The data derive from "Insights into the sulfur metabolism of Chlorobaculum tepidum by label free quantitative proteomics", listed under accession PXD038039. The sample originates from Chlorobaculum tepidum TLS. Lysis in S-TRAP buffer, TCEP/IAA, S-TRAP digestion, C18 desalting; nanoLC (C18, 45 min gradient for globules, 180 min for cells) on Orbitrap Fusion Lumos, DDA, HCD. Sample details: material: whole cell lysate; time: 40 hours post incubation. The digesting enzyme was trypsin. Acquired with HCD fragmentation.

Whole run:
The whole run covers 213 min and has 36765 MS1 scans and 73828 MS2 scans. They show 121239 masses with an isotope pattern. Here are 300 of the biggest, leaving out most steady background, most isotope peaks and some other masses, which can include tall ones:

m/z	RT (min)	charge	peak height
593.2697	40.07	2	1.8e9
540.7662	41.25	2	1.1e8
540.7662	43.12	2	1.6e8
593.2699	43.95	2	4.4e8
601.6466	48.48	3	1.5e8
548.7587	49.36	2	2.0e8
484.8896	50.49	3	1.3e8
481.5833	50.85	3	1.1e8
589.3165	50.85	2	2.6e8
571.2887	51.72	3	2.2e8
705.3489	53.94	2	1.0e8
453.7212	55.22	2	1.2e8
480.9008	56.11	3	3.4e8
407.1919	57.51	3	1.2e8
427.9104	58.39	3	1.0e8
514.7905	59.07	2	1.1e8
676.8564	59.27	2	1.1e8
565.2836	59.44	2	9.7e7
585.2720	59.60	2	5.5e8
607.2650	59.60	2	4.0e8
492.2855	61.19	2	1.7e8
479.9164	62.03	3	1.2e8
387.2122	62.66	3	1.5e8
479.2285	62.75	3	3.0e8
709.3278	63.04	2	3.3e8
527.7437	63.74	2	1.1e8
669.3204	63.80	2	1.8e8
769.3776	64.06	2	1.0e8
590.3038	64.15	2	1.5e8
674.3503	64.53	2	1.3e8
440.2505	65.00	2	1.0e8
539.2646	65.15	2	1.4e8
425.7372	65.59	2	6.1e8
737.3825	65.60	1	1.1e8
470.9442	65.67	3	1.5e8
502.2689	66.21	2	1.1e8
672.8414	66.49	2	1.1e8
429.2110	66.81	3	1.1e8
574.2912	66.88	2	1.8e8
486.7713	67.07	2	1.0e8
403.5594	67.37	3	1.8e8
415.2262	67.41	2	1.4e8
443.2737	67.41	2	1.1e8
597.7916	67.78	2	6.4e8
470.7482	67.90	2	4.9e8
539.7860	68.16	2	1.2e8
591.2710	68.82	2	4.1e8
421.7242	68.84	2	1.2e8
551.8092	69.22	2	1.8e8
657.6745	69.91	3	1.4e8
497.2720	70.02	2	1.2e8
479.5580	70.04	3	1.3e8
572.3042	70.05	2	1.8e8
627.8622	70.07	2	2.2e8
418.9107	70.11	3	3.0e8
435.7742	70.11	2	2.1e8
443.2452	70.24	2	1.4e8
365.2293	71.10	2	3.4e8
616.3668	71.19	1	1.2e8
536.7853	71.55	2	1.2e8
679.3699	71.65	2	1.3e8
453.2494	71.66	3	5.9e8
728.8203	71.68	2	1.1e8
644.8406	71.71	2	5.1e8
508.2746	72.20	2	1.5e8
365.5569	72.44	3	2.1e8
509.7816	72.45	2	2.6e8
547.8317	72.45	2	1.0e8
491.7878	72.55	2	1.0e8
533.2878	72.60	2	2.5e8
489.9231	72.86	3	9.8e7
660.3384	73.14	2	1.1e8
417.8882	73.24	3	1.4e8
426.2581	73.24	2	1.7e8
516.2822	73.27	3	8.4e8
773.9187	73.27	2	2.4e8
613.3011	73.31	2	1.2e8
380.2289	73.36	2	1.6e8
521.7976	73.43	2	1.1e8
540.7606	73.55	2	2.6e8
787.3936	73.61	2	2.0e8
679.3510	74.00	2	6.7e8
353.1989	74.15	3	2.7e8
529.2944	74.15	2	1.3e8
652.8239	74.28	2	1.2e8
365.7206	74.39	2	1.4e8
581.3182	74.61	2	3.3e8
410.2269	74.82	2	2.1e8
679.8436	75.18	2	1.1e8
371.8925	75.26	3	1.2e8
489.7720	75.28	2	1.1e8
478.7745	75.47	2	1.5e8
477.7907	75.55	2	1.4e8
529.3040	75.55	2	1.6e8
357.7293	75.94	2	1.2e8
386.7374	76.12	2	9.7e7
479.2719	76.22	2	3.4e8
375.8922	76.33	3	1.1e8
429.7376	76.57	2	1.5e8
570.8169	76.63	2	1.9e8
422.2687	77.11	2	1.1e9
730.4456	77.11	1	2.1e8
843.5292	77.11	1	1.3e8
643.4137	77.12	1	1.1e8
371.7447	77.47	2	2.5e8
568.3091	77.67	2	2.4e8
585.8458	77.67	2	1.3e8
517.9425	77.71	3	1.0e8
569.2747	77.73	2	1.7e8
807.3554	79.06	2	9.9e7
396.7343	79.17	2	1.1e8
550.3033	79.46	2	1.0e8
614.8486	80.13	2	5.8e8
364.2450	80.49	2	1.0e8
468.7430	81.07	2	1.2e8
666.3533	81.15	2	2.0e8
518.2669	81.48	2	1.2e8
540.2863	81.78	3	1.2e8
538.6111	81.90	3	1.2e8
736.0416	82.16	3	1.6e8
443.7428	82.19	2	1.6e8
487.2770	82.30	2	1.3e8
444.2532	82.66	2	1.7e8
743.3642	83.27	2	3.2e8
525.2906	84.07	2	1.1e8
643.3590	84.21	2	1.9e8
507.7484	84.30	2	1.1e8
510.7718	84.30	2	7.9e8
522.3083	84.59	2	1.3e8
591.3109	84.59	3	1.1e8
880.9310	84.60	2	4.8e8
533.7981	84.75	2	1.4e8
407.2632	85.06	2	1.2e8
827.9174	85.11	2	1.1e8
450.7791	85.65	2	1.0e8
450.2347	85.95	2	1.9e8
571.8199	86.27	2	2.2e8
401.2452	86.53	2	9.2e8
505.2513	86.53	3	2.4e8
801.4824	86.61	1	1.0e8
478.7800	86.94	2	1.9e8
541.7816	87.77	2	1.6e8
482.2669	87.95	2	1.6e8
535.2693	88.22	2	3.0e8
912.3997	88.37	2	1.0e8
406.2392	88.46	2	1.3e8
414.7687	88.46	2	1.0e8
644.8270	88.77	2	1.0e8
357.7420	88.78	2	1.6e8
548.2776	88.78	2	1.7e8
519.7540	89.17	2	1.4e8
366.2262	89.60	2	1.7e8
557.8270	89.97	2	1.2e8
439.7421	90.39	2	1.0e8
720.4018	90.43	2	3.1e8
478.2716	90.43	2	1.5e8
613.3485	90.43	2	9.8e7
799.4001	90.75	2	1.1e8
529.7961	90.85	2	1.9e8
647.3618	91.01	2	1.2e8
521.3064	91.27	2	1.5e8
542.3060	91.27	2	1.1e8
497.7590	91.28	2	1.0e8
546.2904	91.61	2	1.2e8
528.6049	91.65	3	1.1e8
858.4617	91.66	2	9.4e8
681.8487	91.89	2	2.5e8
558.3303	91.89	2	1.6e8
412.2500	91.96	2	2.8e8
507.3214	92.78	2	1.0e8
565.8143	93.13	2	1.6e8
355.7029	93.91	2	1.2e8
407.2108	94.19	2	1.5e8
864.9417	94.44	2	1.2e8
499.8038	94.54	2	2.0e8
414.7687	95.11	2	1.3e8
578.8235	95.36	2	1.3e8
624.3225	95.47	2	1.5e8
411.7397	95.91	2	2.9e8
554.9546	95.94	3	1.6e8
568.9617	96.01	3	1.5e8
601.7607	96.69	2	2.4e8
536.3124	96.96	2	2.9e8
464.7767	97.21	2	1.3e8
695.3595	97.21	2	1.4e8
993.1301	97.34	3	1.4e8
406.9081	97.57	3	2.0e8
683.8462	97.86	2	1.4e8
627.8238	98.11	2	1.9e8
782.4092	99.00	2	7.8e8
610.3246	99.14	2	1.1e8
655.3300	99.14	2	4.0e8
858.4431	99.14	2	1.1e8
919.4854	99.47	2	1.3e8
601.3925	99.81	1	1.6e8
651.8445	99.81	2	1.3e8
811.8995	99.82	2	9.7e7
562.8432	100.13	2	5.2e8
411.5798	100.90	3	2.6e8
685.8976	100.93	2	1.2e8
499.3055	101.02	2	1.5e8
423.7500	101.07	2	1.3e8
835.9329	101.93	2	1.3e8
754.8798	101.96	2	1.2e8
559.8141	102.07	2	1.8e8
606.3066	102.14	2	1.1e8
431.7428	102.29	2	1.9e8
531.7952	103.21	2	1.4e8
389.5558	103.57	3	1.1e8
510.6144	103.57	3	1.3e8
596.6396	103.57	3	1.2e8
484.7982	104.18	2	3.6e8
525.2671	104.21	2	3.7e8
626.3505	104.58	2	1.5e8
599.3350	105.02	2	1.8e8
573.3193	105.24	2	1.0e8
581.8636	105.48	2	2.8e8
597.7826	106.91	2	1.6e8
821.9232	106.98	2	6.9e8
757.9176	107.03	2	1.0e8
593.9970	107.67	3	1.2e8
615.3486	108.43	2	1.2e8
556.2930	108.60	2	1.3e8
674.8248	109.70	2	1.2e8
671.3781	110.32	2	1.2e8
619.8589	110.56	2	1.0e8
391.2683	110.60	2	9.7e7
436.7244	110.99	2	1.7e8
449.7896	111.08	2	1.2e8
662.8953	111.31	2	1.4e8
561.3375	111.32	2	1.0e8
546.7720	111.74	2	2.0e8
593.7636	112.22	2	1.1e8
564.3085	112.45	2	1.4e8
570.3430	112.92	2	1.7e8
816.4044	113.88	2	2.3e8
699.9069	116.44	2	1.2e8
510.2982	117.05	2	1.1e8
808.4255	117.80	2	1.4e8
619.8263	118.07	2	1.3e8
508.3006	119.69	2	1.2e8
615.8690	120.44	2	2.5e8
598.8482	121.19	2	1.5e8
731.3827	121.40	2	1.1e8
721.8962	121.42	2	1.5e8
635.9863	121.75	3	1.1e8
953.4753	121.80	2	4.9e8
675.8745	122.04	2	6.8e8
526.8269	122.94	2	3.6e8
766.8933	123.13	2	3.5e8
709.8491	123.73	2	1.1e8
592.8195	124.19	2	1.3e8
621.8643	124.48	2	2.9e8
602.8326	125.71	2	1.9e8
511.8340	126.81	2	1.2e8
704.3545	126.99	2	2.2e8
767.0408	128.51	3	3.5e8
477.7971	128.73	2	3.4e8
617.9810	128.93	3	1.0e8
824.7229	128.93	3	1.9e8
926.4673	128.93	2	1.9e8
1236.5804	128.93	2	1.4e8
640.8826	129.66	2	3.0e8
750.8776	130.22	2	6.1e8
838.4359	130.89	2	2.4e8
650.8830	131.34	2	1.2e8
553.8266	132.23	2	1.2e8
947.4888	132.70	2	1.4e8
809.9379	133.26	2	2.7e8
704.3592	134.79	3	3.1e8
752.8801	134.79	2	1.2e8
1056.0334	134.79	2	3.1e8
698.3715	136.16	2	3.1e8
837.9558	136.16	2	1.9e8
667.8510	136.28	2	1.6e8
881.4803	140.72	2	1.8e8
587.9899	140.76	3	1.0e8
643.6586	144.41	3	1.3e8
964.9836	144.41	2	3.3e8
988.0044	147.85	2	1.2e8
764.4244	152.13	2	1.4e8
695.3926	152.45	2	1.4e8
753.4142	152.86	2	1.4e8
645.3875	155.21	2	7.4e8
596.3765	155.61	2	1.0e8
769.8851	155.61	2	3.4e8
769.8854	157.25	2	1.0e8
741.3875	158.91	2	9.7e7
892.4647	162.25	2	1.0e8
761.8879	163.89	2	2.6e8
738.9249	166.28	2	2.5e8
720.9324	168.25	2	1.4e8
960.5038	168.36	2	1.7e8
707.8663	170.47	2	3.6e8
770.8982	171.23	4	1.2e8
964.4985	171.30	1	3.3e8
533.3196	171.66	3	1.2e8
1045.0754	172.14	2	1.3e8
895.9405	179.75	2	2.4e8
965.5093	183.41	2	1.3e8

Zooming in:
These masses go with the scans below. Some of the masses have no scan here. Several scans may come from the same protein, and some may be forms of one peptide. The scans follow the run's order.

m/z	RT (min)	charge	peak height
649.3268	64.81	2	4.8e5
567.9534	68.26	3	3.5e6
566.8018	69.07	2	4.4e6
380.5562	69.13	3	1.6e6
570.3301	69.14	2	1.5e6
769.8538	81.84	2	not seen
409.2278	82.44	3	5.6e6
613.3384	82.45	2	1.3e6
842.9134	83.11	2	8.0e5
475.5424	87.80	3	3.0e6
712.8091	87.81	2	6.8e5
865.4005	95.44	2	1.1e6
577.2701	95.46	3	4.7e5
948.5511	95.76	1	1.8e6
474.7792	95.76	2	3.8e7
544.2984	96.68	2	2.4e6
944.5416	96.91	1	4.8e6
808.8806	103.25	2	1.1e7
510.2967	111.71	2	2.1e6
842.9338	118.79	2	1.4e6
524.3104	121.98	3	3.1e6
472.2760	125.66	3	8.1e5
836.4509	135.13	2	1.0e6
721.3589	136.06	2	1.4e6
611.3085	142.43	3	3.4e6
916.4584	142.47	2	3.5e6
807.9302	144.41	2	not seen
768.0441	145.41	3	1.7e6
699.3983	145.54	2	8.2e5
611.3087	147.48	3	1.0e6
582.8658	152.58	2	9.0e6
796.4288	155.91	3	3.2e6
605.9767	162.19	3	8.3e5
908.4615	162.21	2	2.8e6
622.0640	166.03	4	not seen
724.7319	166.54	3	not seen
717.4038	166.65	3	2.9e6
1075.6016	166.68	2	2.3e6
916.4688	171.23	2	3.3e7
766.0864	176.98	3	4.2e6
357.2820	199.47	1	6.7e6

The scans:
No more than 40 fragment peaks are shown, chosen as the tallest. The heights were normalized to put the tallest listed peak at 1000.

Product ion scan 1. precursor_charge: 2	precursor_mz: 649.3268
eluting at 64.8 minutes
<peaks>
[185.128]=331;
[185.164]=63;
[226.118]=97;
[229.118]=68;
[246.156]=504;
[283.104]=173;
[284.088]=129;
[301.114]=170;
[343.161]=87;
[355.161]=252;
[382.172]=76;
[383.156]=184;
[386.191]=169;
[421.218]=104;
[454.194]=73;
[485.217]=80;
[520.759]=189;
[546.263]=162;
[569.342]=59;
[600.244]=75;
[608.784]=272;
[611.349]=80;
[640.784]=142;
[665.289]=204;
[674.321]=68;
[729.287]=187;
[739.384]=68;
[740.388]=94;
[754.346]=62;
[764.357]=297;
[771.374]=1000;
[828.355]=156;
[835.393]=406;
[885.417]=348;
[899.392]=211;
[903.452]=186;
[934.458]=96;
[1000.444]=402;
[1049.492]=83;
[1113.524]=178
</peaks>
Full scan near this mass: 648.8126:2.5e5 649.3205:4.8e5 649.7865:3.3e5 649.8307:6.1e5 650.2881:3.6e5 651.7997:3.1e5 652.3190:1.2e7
Suggested sequence: ALLDNPQNADAR
Reliability: very high
Other candidates: none in contention
Fragment assignments: 771.374 y7, 246.156 y2, 1000.444 y9, 885.417 y8, 185.128 b2, 1113.524 y10, 386.191 y7 2+, 546.263 y5, 226.118 int. PQ, 343.161 int. LDN, 229.118 int. LD, 674.321 y6, 754.346 y7-NH3
Another precursor seems to contribute: QGDVAVEDYM[+15.9949]R (2+, m/z 649.79): 301.114 b3, 485.217 y3, 600.244 y4, 729.287 y5, 828.355 y6, 899.392 y7

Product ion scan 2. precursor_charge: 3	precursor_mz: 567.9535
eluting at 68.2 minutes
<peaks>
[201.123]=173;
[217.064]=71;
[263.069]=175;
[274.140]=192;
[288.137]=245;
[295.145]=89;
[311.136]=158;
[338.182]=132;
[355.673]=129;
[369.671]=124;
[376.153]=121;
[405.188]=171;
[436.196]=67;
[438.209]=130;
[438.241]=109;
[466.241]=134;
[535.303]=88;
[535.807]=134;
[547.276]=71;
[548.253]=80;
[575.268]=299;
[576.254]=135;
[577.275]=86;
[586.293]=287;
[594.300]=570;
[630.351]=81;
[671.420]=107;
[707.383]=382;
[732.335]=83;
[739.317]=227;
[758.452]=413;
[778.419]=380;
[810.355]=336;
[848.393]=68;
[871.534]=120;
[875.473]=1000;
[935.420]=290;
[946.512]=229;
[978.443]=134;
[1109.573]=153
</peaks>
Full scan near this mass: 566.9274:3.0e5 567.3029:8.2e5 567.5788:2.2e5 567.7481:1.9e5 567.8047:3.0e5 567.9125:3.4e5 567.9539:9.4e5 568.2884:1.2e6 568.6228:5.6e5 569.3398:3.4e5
Suggested sequence: QAQAGHYAPAIQQYR
Reliability: very high
Other candidates: none in contention
Fragment assignments: 875.473 y7, 594.300 y4, 707.383 y5, 778.419 y6, 810.355 b8-NH3, 575.268 b6-H2O, 288.137 b6-H2O 2+, 946.512 y8, 739.317 b7-NH3, 405.188 b8-H2O 2+, 311.136 b3-NH3, 1109.573 y9, 576.254 b6-NH3, 978.443 b10-NH3, 466.241 y3, 338.182 y2, 438.209 b5-H2O, 369.671 b7-H2O 2+, 438.241 y7 2+, 577.275 y4-NH3
Another precursor seems to contribute: M[+15.9949]DLSSLRPAK (2+, m/z 567.30): 263.069 b2, 376.153 b3, 671.420 y6, 758.452 y7, 871.534 y8

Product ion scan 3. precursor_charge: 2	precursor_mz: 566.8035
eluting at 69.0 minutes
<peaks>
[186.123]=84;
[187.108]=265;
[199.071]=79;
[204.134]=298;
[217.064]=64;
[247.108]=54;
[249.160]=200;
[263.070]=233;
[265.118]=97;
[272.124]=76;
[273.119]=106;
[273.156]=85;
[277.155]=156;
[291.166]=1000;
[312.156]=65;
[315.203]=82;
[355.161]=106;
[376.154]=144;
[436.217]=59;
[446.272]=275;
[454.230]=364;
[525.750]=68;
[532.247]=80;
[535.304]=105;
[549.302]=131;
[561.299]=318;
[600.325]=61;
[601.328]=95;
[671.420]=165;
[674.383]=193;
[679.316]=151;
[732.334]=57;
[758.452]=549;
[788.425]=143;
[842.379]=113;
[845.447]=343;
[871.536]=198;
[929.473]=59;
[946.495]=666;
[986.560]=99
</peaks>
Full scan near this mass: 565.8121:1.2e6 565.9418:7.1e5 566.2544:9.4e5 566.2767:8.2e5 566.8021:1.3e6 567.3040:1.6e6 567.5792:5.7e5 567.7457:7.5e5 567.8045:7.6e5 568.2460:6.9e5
Suggested sequence: SVTGNLDTVAR
Reliability: very high
Other candidates: none in contention
Fragment assignments: 946.495 y9, 845.447 y8, 561.299 y5, 446.272 y4, 187.108 b2, 674.383 y6, 788.425 y7, 273.119 int. TGN, 929.473 y9-NH3

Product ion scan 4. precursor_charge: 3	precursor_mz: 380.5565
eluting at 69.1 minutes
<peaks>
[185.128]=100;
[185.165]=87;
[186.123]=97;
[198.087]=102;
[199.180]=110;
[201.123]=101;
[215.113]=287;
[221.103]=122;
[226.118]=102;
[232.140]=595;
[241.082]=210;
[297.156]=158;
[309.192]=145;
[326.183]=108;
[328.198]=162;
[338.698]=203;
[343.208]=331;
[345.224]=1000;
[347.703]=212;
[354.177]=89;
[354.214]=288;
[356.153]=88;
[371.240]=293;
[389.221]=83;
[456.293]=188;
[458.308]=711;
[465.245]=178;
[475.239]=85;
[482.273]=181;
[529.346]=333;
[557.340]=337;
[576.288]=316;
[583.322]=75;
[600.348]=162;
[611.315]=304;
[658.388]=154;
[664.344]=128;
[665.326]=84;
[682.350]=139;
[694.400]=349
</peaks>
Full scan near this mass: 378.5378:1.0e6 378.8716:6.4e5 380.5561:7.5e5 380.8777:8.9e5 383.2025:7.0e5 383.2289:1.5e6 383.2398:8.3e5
Suggested sequence: KGPAQEALLGR
Reliability: very high
Other candidates: none in contention
Fragment assignments: 345.224 y3, 458.308 y4, 232.140 y2, 529.346 y5, 611.315 b6, 354.214 b4, 215.113 y2-NH3, 482.273 b5, 465.245 b5-NH3, 328.198 y3-NH3, 297.156 b6-H2O 2+, 658.388 y6, 682.350 b7, 664.344 b7-H2O, 226.118 int. GPA, 185.128 int. AL, 186.123 b2, 354.177 int. GPAQ, 665.326 b7-NH3, 583.322 a6

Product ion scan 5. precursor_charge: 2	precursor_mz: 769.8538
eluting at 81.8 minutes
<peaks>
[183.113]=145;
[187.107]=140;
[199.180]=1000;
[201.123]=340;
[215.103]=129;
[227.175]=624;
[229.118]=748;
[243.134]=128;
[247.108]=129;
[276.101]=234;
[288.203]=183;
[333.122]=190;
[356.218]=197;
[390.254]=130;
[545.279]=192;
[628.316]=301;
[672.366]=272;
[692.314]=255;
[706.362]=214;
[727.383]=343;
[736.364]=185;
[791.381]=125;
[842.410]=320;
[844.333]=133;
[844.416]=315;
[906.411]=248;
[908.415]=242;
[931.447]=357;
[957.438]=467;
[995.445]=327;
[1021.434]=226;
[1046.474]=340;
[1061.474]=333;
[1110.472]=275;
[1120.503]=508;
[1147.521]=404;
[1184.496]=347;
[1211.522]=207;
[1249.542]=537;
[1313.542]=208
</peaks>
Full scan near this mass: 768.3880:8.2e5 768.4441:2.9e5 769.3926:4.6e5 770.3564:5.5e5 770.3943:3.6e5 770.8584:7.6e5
Suggested sequence: LDVTDSGDATM[+15.9949]ELR
Reliability: very high
Other candidates: none in contention
Fragment assignments: 229.118 b2, 1147.521 y11-CH4SO, 931.447 y9-CH4SO, 201.123 a2, 1046.474 y10-CH4SO, 995.445 y9, 844.416 y8-CH4SO, 1110.472 y10, 672.366 y6-CH4SO, 908.415 y8, 1211.522 y11, 736.364 y6, 288.203 y2
Another precursor seems to contribute: LLEYDDVM[+15.9949]NQQR (2+, m/z 770.36): 227.175 b2, 356.218 b3, 545.279 y4, 692.314 y5, 791.381 y6, 906.411 y7, 1021.434 y8, 1184.496 y9, 1313.542 y10

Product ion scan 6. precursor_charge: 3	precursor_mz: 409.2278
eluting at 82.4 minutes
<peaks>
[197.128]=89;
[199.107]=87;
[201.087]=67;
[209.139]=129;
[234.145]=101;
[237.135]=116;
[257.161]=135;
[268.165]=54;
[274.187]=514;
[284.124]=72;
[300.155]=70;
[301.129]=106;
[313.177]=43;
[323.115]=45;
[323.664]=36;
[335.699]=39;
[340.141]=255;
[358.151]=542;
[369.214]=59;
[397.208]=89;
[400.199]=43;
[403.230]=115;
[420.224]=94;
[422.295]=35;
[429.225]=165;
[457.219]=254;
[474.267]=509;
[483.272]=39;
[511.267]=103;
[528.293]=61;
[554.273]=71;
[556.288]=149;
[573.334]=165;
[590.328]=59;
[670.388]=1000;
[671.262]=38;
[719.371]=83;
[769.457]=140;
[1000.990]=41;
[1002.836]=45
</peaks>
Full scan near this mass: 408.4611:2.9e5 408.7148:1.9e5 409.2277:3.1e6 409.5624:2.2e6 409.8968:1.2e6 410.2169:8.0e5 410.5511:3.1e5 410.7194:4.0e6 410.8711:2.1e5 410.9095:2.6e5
Suggested sequence: VGYHVPVAEVR
Reliability: very high
Other candidates: none in contention
Fragment assignments: 670.388 y6, 358.151 int. GYH, 274.187 y2, 474.267 y4, 457.219 b4, 573.334 y5, 429.225 a4, 556.288 b5, 769.457 y7, 257.161 y2-NH3, 209.139 int. HV-CO, 237.135 int. HV, 403.230 y3, 301.129 int. YH, 197.128 int. VP, 397.208 int. PVAE, 300.155 int. VAE, 201.087 int. AE, 528.293 a5, 268.165 int. PVA, 400.199 int. YHV, 335.699 y6 2+

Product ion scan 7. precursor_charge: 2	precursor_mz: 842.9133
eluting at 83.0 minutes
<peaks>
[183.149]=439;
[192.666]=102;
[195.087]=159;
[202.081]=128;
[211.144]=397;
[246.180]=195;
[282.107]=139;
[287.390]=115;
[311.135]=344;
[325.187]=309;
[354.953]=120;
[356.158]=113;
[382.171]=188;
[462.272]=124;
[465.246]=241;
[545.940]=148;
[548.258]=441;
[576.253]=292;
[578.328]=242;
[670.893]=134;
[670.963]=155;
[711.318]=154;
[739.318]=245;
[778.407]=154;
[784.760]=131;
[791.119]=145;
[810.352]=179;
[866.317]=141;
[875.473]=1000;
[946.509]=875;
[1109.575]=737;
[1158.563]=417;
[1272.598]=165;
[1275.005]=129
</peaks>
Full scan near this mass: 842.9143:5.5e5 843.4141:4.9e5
Relative to scan 2, the neutral mass is about 17.03 Da lighter. The peaks in common include scan 2's y7, y8 and y9.
Suggested sequence: [-17.0265]-QAQAGHYAPAIQQYR
Reliability: high
Other candidates: none in contention
Fragment assignments: 875.473 y7, 946.509 y8, 1109.575 y9, 548.258 a6, 311.135 b3, 576.253 b6, 739.318 b7, 465.246 y8-NH3 2+, 382.171 b4, 810.352 b8, 195.087 int. GH, 711.318 a7

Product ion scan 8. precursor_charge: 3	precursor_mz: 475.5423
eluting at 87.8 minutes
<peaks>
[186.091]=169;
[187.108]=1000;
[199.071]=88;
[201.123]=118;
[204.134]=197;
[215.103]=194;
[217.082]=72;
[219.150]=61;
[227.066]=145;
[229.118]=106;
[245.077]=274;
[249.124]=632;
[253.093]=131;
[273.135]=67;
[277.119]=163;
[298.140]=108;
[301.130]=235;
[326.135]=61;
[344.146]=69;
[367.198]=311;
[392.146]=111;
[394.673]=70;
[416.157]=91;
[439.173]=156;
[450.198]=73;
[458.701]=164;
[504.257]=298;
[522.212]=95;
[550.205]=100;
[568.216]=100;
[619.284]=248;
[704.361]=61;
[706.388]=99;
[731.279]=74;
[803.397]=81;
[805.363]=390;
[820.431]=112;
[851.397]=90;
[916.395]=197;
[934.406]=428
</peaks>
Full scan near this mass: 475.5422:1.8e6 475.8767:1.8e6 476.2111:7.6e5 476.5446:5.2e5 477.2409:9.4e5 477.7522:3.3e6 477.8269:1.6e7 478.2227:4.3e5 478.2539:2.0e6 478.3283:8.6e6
Suggested sequence: FEDVEWDHYGK
Reliability: very high
Other candidates: none in contention
Fragment assignments: 187.108 y2-NH3, 249.124 a2, 934.406 y7, 805.363 y6, 367.198 y3, 504.257 y4, 245.077 int. ED, 619.284 y5, 301.130 int. HY, 916.395 y7-H2O, 204.134 y2, 215.103 int. DV, 458.701 y7-H2O 2+, 277.119 b2, 439.173 int. WDH, 227.066 int. ED-H2O, 253.093 int. DH, 201.123 int. VE-CO, 392.146 b3, 229.118 int. VE, 568.216 int. EWDH, 416.157 int. DHY, 217.082 int. ED-CO, 394.673 y6-NH3 2+, 344.146 int. EDV, 273.135 int. HY-CO, 326.135 int. EDV-H2O

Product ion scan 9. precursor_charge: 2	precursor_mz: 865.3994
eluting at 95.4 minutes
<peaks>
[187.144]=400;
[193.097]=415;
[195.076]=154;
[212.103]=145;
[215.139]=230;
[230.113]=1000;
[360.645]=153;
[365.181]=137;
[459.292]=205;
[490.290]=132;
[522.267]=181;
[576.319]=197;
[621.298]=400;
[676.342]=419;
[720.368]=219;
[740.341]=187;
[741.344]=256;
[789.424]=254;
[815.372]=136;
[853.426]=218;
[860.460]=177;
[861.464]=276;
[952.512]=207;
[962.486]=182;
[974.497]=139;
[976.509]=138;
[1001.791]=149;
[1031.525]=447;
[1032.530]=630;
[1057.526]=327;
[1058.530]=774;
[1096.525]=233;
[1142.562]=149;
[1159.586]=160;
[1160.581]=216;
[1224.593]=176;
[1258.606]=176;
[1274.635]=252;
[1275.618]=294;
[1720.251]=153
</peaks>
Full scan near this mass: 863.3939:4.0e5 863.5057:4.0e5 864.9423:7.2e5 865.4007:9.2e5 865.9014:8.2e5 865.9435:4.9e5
Suggested sequence: TAGYNQGNALAM[+15.9949]EAFR
Reliability: high
Other candidates: none in contention
Fragment assignments: 230.113 b3, 1031.525 y10-CH4SO, 676.342 y6-CH4SO, 789.424 y7-CH4SO, 853.426 y7, 1160.581 y11-CH4SO isotope, 740.341 y6, 522.267 y4, 860.460 y8-CH4SO, 1159.586 y11-CH4SO, 212.103 b3-H2O

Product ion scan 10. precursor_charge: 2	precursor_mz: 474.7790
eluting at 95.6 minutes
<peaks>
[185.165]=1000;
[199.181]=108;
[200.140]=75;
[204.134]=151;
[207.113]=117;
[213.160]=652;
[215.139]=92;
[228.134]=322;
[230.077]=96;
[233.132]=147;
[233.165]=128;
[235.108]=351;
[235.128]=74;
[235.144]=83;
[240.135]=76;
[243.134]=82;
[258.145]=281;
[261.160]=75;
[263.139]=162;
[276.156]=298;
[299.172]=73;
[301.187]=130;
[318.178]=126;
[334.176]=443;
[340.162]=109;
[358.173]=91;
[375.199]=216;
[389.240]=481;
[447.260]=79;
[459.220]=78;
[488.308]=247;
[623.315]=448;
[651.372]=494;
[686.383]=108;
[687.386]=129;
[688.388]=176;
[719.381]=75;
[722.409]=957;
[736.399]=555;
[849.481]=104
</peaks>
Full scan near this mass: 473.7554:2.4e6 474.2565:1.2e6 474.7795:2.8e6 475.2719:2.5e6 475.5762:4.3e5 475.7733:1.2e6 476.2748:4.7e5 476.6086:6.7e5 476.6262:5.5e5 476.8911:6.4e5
Suggested sequence: VLLFTGNGK
Reliability: very high
Other candidates: none in contention
Fragment assignments: 185.165 a2, 213.160 b2, 736.399 y7, 623.315 y6, 375.199 y4, 204.134 y2, 318.178 y3, 849.481 y8, 358.173 y4-NH3, 459.220 y5-NH3
Another precursor seems to contribute: GGIAYVLEK (2+, m/z 475.27): 228.134 b3, 276.156 y2, 299.172 b4, 389.240 y3, 488.308 y4, 651.372 y5, 722.409 y6

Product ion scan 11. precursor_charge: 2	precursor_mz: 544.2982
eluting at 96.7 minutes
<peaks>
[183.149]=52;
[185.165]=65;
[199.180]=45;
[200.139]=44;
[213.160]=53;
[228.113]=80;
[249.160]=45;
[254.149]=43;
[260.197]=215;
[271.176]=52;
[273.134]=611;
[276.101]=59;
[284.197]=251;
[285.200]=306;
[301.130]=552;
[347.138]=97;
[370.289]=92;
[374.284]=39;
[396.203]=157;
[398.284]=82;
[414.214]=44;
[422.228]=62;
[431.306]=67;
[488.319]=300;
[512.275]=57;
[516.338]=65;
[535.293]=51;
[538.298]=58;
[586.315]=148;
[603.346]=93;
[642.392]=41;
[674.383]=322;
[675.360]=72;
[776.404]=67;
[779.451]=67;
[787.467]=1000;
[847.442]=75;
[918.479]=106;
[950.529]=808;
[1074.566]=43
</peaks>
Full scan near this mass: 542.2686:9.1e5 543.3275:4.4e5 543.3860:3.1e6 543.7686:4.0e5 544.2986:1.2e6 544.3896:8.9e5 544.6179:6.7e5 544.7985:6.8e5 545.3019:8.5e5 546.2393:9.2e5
Suggested sequence: HYLADTVLR
Reliability: very high
Other candidates: none in contention
Fragment assignments: 787.467 y7, 950.529 y8, 273.134 a2, 301.130 b2, 674.383 y6, 488.319 y4, 396.203 b3-H2O, 586.315 y5-NH3, 603.346 y5, 185.165 int. VL-CO, 213.160 int. VL, 271.176 y2-NH3, 535.293 parent-H2O 2+, 414.214 b3

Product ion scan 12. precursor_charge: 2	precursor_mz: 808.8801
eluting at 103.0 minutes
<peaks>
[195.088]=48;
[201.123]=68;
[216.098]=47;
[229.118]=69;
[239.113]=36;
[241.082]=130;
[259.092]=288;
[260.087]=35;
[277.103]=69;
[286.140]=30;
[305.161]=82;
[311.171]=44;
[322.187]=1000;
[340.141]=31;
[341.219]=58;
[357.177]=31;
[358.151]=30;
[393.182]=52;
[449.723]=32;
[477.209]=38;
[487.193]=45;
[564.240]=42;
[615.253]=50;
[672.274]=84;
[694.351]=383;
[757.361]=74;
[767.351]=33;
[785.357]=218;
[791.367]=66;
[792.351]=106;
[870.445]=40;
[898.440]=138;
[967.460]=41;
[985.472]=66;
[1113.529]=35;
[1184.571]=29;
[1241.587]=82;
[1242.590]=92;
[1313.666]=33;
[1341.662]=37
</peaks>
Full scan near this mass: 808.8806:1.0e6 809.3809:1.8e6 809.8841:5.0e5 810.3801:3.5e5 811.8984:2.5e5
Suggested sequence: HGYEQGLLSQAGVEE
Reliability: very high
Other candidates: none in contention
Fragment assignments: 259.092 y2-H2O, 785.357 b7, 898.440 b8, 1242.590 y12-NH3, 672.274 b6, 1241.587 b12, 757.361 a7, 277.103 y2, 985.472 b9, 393.182 b7 2+, 615.253 b5, 195.088 b2, 487.193 b4, 967.460 b9-H2O, 870.445 a8, 1113.529 b10, 767.351 b7-H2O, 449.723 b8 2+, 357.177 int. AGVE, 340.141 b3-H2O, 358.151 b3, 286.140 int. GVE, 1184.571 b11

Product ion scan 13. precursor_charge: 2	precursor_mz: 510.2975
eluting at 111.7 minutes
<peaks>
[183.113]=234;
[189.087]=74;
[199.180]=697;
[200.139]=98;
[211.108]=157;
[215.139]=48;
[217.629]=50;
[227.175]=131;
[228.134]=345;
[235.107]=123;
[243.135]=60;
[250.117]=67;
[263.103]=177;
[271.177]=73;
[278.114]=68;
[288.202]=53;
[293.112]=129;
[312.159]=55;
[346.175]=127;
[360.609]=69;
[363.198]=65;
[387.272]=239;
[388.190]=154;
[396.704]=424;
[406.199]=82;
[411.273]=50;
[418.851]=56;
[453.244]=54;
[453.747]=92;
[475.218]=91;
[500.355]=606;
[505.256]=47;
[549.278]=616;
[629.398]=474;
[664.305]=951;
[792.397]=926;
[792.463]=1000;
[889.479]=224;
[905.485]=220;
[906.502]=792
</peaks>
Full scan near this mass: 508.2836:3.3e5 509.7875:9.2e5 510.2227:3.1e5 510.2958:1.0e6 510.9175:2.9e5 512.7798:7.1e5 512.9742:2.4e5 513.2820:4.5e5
Suggested sequence: INYEIVLR
Reliability: very high
Other candidates: none in contention
Fragment assignments: 792.463 y6, 906.502 y7, 500.355 y4, 629.398 y5, 228.134 b2, 387.272 y3, 889.479 y7-NH3, 211.108 b2-NH3, 293.112 int. YE, 200.139 a2, 406.199 int. YEI, 271.177 y2-NH3, 278.114 int. NY, 250.117 int. NY-CO, 363.198 a3, 243.135 int. EI, 288.202 y2, 215.139 int. EI-CO

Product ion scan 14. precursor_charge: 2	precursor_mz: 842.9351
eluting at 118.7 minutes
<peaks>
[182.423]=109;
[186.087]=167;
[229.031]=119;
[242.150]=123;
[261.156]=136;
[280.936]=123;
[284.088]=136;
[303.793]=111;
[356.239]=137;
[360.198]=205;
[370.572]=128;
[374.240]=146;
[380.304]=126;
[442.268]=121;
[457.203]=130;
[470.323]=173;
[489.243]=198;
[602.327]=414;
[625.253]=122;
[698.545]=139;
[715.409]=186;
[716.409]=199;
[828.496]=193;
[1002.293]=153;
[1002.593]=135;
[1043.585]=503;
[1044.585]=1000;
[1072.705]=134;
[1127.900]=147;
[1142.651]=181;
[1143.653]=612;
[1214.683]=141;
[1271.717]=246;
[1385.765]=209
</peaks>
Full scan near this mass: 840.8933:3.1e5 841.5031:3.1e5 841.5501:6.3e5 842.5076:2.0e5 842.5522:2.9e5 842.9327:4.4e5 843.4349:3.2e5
Suggested sequence: GQDGGGAVSQLILENAR
Reliability: very high
Other candidates: none in contention
Fragment assignments: 1043.585 y9, 602.327 y5, 360.198 y3, 489.243 y4, 828.496 y7, 715.409 y6, 1142.651 y10, 186.087 b2, 284.088 b3-NH3, 625.253 b8-NH3, 442.268 int. SQLI

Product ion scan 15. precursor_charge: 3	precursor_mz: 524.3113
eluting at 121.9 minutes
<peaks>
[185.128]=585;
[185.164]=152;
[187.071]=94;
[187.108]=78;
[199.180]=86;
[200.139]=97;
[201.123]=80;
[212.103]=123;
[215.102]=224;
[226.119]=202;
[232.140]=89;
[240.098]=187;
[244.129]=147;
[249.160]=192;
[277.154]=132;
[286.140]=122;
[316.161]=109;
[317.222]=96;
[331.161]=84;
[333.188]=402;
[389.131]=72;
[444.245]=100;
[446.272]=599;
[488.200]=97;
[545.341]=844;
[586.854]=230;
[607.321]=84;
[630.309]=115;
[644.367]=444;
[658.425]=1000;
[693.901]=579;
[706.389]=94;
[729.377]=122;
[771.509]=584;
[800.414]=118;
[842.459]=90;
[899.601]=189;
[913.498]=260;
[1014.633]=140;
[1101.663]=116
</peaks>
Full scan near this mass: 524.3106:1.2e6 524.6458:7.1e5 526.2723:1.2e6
Suggested sequence: AIVDASDKIIVLTGR
Reliability: very high
Other candidates: none in contention
Fragment assignments: 658.425 y6, 545.341 y5, 446.272 y4, 185.128 b2, 771.509 y7, 693.901 y13 2+, 644.367 y12 2+, 333.188 y3, 913.498 b9, 586.854 y11 2+, 215.102 int. VD, 899.601 y8, 244.129 int. DK, 1014.633 y9, 286.140 int. VDA, 800.414 b8, 1101.663 y10, 316.161 y3-NH3, 444.245 int. SDKI, 187.071 int. DA, 232.140 y2, 331.161 int. SDK, 187.108 int. VD-CO, 389.131 int. DASD

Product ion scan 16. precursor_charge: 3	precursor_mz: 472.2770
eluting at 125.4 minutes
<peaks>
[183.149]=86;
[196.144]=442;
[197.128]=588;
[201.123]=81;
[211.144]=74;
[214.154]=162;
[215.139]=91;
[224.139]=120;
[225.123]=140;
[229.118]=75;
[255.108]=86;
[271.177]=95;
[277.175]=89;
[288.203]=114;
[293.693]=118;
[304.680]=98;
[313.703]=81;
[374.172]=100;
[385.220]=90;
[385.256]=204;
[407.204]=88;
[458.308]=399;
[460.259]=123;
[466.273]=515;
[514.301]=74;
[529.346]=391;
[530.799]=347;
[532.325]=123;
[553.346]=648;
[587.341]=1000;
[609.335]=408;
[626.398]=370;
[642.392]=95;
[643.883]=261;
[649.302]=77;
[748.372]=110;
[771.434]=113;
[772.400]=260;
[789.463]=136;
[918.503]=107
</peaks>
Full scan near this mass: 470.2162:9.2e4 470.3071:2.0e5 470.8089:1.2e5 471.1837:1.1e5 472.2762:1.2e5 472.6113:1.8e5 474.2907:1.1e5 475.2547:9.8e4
Suggested sequence: QLLDRYPAGLLR
Reliability: very high
Other candidates: none in contention
Fragment assignments: 587.341 y10 2+, 466.273 parent-H2O 3+, 609.335 b5-NH3, 458.308 y4, 529.346 y5, 626.398 y6, 530.799 y9 2+, 643.883 y11 2+, 772.400 b6-NH3, 214.154 a2, 225.123 b2-NH3, 789.463 y7, 224.139 b2-H2O, 288.203 y2, 304.680 b5-H2O 2+, 271.177 y2-NH3, 385.220 int. LDR, 201.123 int. LD-CO, 313.703 y6 2+, 229.118 int. LD
Another precursor seems to contribute: M[+15.9949]KPEFVLPAPIR (3+, m/z 471.94): 385.256 y3, 553.346 y5, 649.302 b5, 748.372 b6

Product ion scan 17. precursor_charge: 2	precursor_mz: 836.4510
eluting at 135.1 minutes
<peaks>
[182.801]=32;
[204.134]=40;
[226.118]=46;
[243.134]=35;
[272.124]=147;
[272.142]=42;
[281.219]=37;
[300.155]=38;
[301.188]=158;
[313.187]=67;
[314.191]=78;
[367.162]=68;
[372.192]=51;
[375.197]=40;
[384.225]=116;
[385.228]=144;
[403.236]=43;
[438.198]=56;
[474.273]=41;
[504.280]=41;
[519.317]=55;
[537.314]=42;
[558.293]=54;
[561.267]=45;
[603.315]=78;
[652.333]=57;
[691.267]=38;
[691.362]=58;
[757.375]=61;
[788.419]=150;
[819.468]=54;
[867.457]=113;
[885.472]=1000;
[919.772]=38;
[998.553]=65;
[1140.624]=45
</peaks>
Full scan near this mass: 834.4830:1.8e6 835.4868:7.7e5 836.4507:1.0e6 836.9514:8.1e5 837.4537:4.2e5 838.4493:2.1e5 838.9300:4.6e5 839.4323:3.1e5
Suggested sequence: AAELFAALPPGDATLSK
Reliability: very high
Other candidates: none in contention
Fragment assignments: 885.472 y9, 788.419 y8, 272.124 b3, 867.457 y9-H2O, 603.315 b6, 367.162 int. PPGD, 998.553 y10, 691.362 y7, 438.198 int. PPGDA, 519.317 y5, 1140.624 y12, 403.236 int. LFAA, 243.134 int. EL

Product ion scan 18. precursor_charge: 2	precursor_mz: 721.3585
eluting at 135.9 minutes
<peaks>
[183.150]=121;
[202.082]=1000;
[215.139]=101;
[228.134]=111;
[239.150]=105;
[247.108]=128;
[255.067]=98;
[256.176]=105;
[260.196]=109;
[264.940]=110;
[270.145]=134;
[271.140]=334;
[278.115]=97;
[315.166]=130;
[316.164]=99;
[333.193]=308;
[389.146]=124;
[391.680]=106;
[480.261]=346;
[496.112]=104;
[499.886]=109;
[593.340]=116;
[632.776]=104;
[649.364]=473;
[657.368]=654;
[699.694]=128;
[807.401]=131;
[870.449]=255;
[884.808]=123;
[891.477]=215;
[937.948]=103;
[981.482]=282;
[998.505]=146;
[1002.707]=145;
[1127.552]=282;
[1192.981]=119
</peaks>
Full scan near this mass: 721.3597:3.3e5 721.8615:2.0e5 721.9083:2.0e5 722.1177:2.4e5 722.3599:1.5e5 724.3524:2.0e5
Suggested sequence: SNLEQYNLFWK
Reliability: very high
Other candidates: none in contention
Fragment assignments: 202.082 b2, 480.261 y3, 333.193 y2, 1127.552 y8, 981.482 y7-NH3, 870.449 y6, 998.505 y7, 315.166 b3, 593.340 y4, 228.134 int. NL, 316.164 y2-NH3, 278.115 int. YN

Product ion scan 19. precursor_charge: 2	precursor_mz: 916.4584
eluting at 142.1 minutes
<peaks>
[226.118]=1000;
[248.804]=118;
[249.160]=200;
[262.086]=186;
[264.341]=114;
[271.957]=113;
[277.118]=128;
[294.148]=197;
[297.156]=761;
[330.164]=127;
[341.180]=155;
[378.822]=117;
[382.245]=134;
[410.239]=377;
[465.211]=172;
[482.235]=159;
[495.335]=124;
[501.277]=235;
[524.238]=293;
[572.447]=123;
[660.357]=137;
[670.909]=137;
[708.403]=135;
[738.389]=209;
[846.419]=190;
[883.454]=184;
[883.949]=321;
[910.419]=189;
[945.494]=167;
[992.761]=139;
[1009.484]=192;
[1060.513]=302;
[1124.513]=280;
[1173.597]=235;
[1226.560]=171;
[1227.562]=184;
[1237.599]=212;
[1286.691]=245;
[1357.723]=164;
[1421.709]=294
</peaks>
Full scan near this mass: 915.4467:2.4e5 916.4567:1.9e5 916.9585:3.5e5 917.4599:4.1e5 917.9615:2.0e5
Suggested sequence: NAPQALIDVADTVTEM[+15.9949]K
Reliability: very high
Other candidates: none in contention
Fragment assignments: 297.156 int. APQ, 410.239 int. PQAL, 1060.513 y10-CH4SO, 1421.709 y13, 524.238 y4, 1124.513 y10, 1286.691 y12-CH4SO, 1173.597 y11-CH4SO, 1237.599 y11, 294.148 y2, 1009.484 y9, 846.419 y8-CH4SO, 910.419 y8, 465.211 b5-NH3, 945.494 y9-CH4SO, 1357.723 y13-CH4SO, 482.235 b5, 660.357 y6-CH4SO, 708.403 b7, 277.118 y2-NH3, 330.164 int. VTE

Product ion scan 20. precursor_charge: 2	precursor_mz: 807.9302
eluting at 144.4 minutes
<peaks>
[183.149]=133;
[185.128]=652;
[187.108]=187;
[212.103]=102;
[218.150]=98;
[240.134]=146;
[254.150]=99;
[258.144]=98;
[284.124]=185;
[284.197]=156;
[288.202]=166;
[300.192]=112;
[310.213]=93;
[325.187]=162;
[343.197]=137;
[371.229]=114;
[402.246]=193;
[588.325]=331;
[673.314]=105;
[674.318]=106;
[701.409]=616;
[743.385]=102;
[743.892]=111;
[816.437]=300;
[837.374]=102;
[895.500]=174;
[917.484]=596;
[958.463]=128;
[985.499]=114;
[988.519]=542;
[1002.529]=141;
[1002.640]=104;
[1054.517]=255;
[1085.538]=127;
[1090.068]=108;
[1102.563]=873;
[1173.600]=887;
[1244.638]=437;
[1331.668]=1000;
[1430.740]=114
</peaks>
Suggested sequence: ALVSAANATDLWNLR
Reliability: very high
Other candidates: none in contention
Fragment assignments: 1331.668 y12, 1173.600 y10, 1102.563 y9, 185.128 b2, 701.409 y5, 917.484 y7, 988.519 y8, 1244.638 y11, 588.325 y4, 816.437 y6, 402.246 y3, 187.108 int. VS, 288.202 y2, 284.197 b3, 240.134 int. VSA-H2O, 1085.538 y9-NH3, 371.229 b4, 1430.740 y13, 300.192 int. LVS, 258.144 int. VSA

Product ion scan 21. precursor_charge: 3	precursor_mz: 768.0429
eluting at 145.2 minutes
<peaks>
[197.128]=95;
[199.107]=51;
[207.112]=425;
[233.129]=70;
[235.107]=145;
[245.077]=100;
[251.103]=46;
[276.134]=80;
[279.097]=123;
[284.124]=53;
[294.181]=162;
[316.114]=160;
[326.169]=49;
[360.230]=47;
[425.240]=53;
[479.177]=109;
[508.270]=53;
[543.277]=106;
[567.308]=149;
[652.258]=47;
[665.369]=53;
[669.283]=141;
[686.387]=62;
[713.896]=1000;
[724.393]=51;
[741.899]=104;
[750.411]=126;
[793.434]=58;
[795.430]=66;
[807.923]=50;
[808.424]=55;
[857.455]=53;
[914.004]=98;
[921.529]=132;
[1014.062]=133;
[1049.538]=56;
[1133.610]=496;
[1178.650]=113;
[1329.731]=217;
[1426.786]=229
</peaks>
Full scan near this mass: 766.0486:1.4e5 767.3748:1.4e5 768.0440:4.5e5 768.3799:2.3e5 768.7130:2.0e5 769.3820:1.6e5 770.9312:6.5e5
Suggested sequence: AYYDEAYPPVPDKATLFWR
Reliability: high
Other candidates: none in contention
Fragment assignments: 713.896 y12 2+, 1133.610 y9, 207.112 a2, 1426.786 y12, 1329.731 y11, 294.181 int. PPV, 316.114 int. DEA, 567.308 y9 2+, 235.107 b2, 921.529 y7, 279.097 int. YD, 479.177 int. YDEA, 245.077 int. DE, 197.128 int. PV, 795.430 y13 2+, 793.434 y6, 665.369 y11 2+, 508.270 y3, 251.103 int. YD-CO

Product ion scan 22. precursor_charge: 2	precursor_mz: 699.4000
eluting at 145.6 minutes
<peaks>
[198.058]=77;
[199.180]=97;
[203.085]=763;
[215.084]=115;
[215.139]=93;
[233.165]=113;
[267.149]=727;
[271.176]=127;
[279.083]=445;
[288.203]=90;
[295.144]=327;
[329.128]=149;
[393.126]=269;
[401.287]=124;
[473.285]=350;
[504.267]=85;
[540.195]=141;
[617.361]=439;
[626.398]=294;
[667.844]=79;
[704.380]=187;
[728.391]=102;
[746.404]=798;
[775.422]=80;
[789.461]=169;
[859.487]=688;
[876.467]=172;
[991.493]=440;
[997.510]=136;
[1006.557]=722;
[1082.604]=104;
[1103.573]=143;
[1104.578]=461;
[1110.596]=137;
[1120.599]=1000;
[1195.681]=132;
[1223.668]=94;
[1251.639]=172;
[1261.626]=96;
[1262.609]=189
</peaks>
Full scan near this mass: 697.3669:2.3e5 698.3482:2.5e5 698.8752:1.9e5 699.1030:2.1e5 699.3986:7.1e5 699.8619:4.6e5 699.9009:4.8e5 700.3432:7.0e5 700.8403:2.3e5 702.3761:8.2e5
Compared with scan 16, this peptide measures about 17.02 Da lighter. Recurring here: scan 16's y2, y6 and y7.
Suggested sequence: [-17.0265]-QLLDRYPAGLLR
Reliability: high
Other candidates: none in contention
Fragment assignments: 473.285 y8 2+, 626.398 y6, 789.461 y7, 1110.596 b10, 997.510 b9, 1195.681 a11, 271.176 y2-NH3, 401.287 y3, 1082.604 a10, 1223.668 b11, 288.203 y2
Another precursor seems to contribute: FFIDTASLDEIK (2+, m/z 699.86): 295.144 b2, 504.267 y4, 704.380 y6, 775.422 y7, 876.467 y8, 991.493 y9, 1104.578 y10, 1251.639 y11

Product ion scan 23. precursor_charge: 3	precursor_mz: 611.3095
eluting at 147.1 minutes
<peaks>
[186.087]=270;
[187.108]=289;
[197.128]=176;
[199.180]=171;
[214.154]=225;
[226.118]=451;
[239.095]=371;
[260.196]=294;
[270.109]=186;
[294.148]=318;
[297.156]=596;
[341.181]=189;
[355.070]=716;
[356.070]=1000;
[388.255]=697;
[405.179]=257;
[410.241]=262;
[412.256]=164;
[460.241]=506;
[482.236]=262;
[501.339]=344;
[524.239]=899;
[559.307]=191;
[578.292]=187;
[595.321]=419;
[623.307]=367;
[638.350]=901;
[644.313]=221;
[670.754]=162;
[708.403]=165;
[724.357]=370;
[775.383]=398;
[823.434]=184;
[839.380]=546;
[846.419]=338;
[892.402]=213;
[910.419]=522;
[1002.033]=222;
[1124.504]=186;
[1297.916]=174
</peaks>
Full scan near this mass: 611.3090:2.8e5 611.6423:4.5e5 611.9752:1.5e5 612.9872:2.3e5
Same neutral mass as scan 19, in a different charge state, but 5 min later. The peaks in common include that scan's b5, b7, y2, y4, y8 and y10.
Suggested sequence: NAPQALIDVADTVTEM[+15.9949]K
Reliability: very high
Other candidates: none in contention
Fragment assignments: 638.350 int. PQALID, 524.239 y4, 297.156 int. APQ, 839.380 y7, 910.419 y8, 460.241 y4-CH4SO, 595.321 b6, 775.383 y7-CH4SO, 724.357 y6, 623.307 y5, 846.419 y8-CH4SO, 294.148 y2, 186.087 b2, 482.236 b5, 410.241 int. PQAL, 405.179 y3-H2O, 892.402 y8-H2O, 559.307 y5-CH4SO, 578.292 b6-NH3, 1124.504 y10, 823.434 b8, 708.403 b7

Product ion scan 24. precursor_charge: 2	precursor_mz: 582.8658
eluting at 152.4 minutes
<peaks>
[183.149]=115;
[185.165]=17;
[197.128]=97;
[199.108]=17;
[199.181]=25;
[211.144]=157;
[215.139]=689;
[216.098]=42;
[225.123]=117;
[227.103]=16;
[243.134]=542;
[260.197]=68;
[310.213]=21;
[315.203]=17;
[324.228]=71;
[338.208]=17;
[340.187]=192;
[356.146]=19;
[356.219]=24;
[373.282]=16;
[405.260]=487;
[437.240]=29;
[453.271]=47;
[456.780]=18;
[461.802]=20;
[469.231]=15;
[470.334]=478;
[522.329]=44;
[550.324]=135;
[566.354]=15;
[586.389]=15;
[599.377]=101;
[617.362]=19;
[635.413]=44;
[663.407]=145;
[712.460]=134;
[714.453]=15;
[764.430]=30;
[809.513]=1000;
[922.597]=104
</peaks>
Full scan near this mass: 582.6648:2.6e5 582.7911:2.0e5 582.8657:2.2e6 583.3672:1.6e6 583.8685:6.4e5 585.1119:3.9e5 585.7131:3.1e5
Suggested sequence: EIIPLEPLIK
Reliability: very high
Other candidates: none in contention
Fragment assignments: 809.513 y7, 215.139 a2, 243.134 b2, 405.260 y7 2+, 470.334 y4, 340.187 int. PLE, 211.144 int. IP, 663.407 int. PLEPLI, 550.324 int. PLEPL, 712.460 y6, 225.123 b2-H2O, 183.149 int. IP-CO, 922.597 y8, 599.377 y5, 324.228 int. IIP, 260.197 y2, 453.271 b4, 437.240 int. PLEP, 356.219 b3, 461.802 y8 2+, 199.108 int. EP-CO, 338.208 b3-H2O, 373.282 y3, 227.103 int. EP, 566.354 b5

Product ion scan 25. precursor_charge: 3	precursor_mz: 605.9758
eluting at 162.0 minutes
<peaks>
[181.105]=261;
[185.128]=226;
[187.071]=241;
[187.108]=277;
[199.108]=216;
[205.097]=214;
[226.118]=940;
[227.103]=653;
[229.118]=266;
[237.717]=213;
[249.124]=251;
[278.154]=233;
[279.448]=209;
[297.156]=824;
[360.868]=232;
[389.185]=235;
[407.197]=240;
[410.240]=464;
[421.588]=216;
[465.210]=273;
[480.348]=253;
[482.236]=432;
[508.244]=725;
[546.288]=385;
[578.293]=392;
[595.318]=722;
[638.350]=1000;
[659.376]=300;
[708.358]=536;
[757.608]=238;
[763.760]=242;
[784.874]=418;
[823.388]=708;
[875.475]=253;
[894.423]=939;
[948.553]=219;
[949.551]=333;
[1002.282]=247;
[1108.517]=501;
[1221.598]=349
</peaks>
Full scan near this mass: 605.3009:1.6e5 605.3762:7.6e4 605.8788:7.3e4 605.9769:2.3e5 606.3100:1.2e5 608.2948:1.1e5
Against scan 19, the neutral mass is about 16.00 Da lighter. The peaks in common include that scan's b5. Moved by the same mass: scan 19's y2 to 278.154, y4 to 508.244, y8 to 894.423, y10 to 1108.517, y11 to 1221.598.
Suggested sequence: NAPQALIDVADTVTEMK
Reliability: very high
Other candidates: none in contention
Fragment assignments: 638.350 int. PQALID, 894.423 y8, 297.156 int. APQ, 508.244 y4, 595.318 b6, 823.388 y7, 708.358 y6, 1108.517 y10, 410.240 int. PQAL, 482.236 b5, 578.293 b6-NH3, 1221.598 y11, 465.210 b5-NH3, 407.197 y3, 389.185 y3-H2O, 278.154 y2

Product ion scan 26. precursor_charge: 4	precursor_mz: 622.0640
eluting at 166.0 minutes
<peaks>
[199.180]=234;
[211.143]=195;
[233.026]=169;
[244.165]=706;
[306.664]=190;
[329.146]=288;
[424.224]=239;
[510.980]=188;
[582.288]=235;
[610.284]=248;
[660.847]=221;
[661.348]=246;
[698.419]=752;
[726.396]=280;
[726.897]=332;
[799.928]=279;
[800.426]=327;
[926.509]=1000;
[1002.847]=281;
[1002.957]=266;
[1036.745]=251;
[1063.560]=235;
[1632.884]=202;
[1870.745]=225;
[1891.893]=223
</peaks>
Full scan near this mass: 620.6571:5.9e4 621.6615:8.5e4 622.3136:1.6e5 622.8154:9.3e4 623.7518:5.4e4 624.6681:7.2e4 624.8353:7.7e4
Suggested sequence: AGAEIANMEFIQFHPTSLFHPK
Reliability: high
Other candidates: none in contention
Fragment assignments: 926.509 y8, 244.165 y2, 726.897 y12 2+ isotope, 800.426 y13 2+ isotope, 329.146 b4, 726.396 y12 2+, 799.928 y13 2+, 610.284 b7-NH3, 661.348 y11-H2O 2+ isotope, 424.224 b5-H2O, 1063.560 y9, 660.847 y11-H2O 2+

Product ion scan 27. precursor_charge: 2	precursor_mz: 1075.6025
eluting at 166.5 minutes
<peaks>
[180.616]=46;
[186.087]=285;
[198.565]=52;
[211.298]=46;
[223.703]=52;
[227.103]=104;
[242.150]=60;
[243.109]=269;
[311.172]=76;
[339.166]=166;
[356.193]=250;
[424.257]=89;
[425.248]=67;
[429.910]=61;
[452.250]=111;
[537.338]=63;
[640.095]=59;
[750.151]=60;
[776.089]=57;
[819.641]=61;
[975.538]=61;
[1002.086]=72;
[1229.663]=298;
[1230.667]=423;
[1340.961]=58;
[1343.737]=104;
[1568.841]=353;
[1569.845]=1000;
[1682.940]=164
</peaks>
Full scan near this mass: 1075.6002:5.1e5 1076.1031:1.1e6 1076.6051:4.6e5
Suggested sequence: NAGILLPEIPSAAGLYQPAVR
Reliability: high
Other candidates: none in contention
Fragment assignments: 1230.667 b13-NH3, 1568.841 y15, 1229.663 y12, 186.087 b2, 243.109 b3, 356.193 b4, 339.166 b4-NH3, 452.250 b5-NH3, 227.103 int. PE, 425.248 y4-NH3, 242.150 int. AGI

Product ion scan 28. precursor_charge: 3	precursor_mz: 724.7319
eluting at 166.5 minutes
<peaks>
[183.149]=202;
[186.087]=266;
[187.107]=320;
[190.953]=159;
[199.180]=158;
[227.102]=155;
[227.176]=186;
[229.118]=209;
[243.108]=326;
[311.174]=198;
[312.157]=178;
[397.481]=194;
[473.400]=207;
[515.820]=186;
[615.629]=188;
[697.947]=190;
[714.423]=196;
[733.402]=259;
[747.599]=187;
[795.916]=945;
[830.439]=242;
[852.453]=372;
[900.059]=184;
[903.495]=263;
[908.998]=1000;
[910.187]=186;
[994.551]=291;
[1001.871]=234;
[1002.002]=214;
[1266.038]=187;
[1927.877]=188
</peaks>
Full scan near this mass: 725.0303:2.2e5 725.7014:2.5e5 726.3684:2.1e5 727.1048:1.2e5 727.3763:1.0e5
Suggested sequence: NAGILLPEIPSAAGLYQPAVR, carrying a sodium ion in place of a proton (+21.982 Da) at an undetermined site
Reliability: low
Other candidates: none in contention
Fragment assignments: 908.998 y17 2+, 795.916 y15 2+, 852.453 y16 2+, 243.108 b3, 186.087 b2, 903.495 y8, 733.402 y6, 830.439 b8, 227.176 int. IL, 199.180 int. IL-CO

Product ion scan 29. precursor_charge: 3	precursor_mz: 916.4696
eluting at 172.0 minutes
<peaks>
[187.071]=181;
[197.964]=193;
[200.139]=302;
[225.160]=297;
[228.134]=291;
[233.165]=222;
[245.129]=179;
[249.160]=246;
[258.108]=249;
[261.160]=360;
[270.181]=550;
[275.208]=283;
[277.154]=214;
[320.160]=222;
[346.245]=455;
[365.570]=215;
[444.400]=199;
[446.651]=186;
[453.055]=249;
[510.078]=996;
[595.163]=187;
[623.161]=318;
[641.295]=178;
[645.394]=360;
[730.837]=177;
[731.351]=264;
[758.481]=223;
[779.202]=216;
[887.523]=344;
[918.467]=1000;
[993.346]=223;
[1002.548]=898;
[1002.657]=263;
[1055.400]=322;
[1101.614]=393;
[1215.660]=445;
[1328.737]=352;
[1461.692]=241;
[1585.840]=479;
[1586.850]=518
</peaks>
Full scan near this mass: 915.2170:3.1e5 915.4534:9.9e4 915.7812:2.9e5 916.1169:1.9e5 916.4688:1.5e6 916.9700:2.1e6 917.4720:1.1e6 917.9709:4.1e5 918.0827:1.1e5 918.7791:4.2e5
Suggested sequence: unidentified

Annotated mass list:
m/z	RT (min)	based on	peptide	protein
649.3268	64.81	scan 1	ALLDNPQNADAR	Tetratricopeptide repeat protein (Q8KG97)
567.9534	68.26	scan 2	QAQAGHYAPAIQQYR	Tetratricopeptide repeat protein (Q8KG97)
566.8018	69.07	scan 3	SVTGNLDTVAR	Endoribonuclease L-PSP/chorismate mutase-like domain-containing protein (Q8KD81)
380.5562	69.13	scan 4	KGPAQEALLGR	Tetratricopeptide repeat protein (Q8KG97)
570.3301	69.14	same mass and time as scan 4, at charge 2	KGPAQEALLGR	Tetratricopeptide repeat protein (Q8KG97)
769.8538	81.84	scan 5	LDVTDSGDATM[+15.9949]ELR	Mechanosensitive ion channel MscS domain-containing protein (Q8KB92)
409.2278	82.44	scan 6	VGYHVPVAEVR	Mechanosensitive ion channel MscS domain-containing protein (Q8KB92)
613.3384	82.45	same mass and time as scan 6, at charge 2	VGYHVPVAEVR	Mechanosensitive ion channel MscS domain-containing protein (Q8KB92)
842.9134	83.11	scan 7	[-17.0265]-QAQAGHYAPAIQQYR	Tetratricopeptide repeat protein (Q8KG97)
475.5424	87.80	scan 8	FEDVEWDHYGK	btuR
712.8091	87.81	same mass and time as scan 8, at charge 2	FEDVEWDHYGK	btuR
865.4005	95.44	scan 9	TAGYNQGNALAM[+15.9949]EAFR	Tetratricopeptide repeat protein (Q8KG97)
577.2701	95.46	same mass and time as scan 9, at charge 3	TAGYNQGNALAM[+15.9949]EAFR	Tetratricopeptide repeat protein (Q8KG97)
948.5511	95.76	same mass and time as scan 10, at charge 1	VLLFTGNGK	btuR
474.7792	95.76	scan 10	VLLFTGNGK	btuR
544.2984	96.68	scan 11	HYLADTVLR	nadB
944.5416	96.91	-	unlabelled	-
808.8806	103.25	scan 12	HGYEQGLLSQAGVEE	btuR
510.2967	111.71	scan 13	INYEIVLR	Tetratricopeptide repeat protein (Q8KG97)
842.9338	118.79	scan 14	GQDGGGAVSQLILENAR	Tetratricopeptide repeat protein (Q8KG97)
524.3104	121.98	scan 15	AIVDASDKIIVLTGR	btuR
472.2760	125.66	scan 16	QLLDRYPAGLLR	Tetratricopeptide repeat protein (Q8KG97)
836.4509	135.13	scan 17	AAELFAALPPGDATLSK	Tetratricopeptide repeat protein (Q8KG97)
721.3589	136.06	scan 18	SNLEQYNLFWK	Tetratricopeptide repeat protein (Q8KG97)
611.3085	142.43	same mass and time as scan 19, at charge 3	NAPQALIDVADTVTEM[+15.9949]K	btuR
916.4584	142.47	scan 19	NAPQALIDVADTVTEM[+15.9949]K	btuR
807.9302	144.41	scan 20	ALVSAANATDLWNLR	Mechanosensitive ion channel MscS domain-containing protein (Q8KB92)
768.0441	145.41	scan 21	AYYDEAYPPVPDKATLFWR	Uncharacterized protein (Q8KG50)
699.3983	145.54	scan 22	[-17.0265]-QLLDRYPAGLLR	Tetratricopeptide repeat protein (Q8KG97)
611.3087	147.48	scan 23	NAPQALIDVADTVTEM[+15.9949]K	btuR
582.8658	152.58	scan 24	EIIPLEPLIK	btuR
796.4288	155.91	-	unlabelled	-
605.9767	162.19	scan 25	NAPQALIDVADTVTEMK	btuR
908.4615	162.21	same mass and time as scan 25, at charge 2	NAPQALIDVADTVTEMK	btuR
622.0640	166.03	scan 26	AGAEIANMEFIQFHPTSLFHPK	nadB
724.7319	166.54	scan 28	NAGILLPEIPSAAGLYQPAVR plus a sodium ion in place of a proton (+21.982 Da), site not determined (only a guess)	Endoribonuclease L-PSP/chorismate mutase-like domain-containing protein (Q8KD81), if the peptide is right
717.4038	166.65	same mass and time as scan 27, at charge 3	NAGILLPEIPSAAGLYQPAVR	Endoribonuclease L-PSP/chorismate mutase-like domain-containing protein (Q8KD81)
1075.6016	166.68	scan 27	NAGILLPEIPSAAGLYQPAVR	Endoribonuclease L-PSP/chorismate mutase-like domain-containing protein (Q8KD81)
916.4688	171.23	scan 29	unlabelled	-
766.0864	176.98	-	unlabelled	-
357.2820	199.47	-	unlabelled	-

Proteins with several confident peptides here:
- Scans 1, 2, 4, 7, 9, 13, 14, 16, 17, 18 and 22: 9 peptides of Tetratricopeptide repeat protein (CT0071, Q8KG97). These scans cover residues 19-29, 33-59, 79-111, 114-124, 132-151 and 173-189 of its 215 residues.
- Scans 3 and 27: 2 peptides of Endoribonuclease L-PSP/chorismate mutase-like domain-containing protein (CT1173, Q8KD81). These scans cover residues 10-30 and 82-92 of its 159 residues. Scan 28 may belong here too.
- Scans 5, 6 and 20: 3 peptides of Mechanosensitive ion channel MscS domain-containing protein (CT1897, Q8KB92). These scans cover residues 260-270 and 290-318 of its 347 residues.
- Scans 8, 10, 12, 15, 19, 23, 24 and 25: 6 peptides of corrinoid adenosyltransferase (btuR, Q8KDV3). These scans cover residues 6-14, 55-65, 115-156 and 160-174 of its 174 residues.
- Scans 11 and 26: 2 peptides of L-aspartate oxidase (nadB, Q8KEX1). These scans cover residues 226-247 and 521-529 of its 531 residues.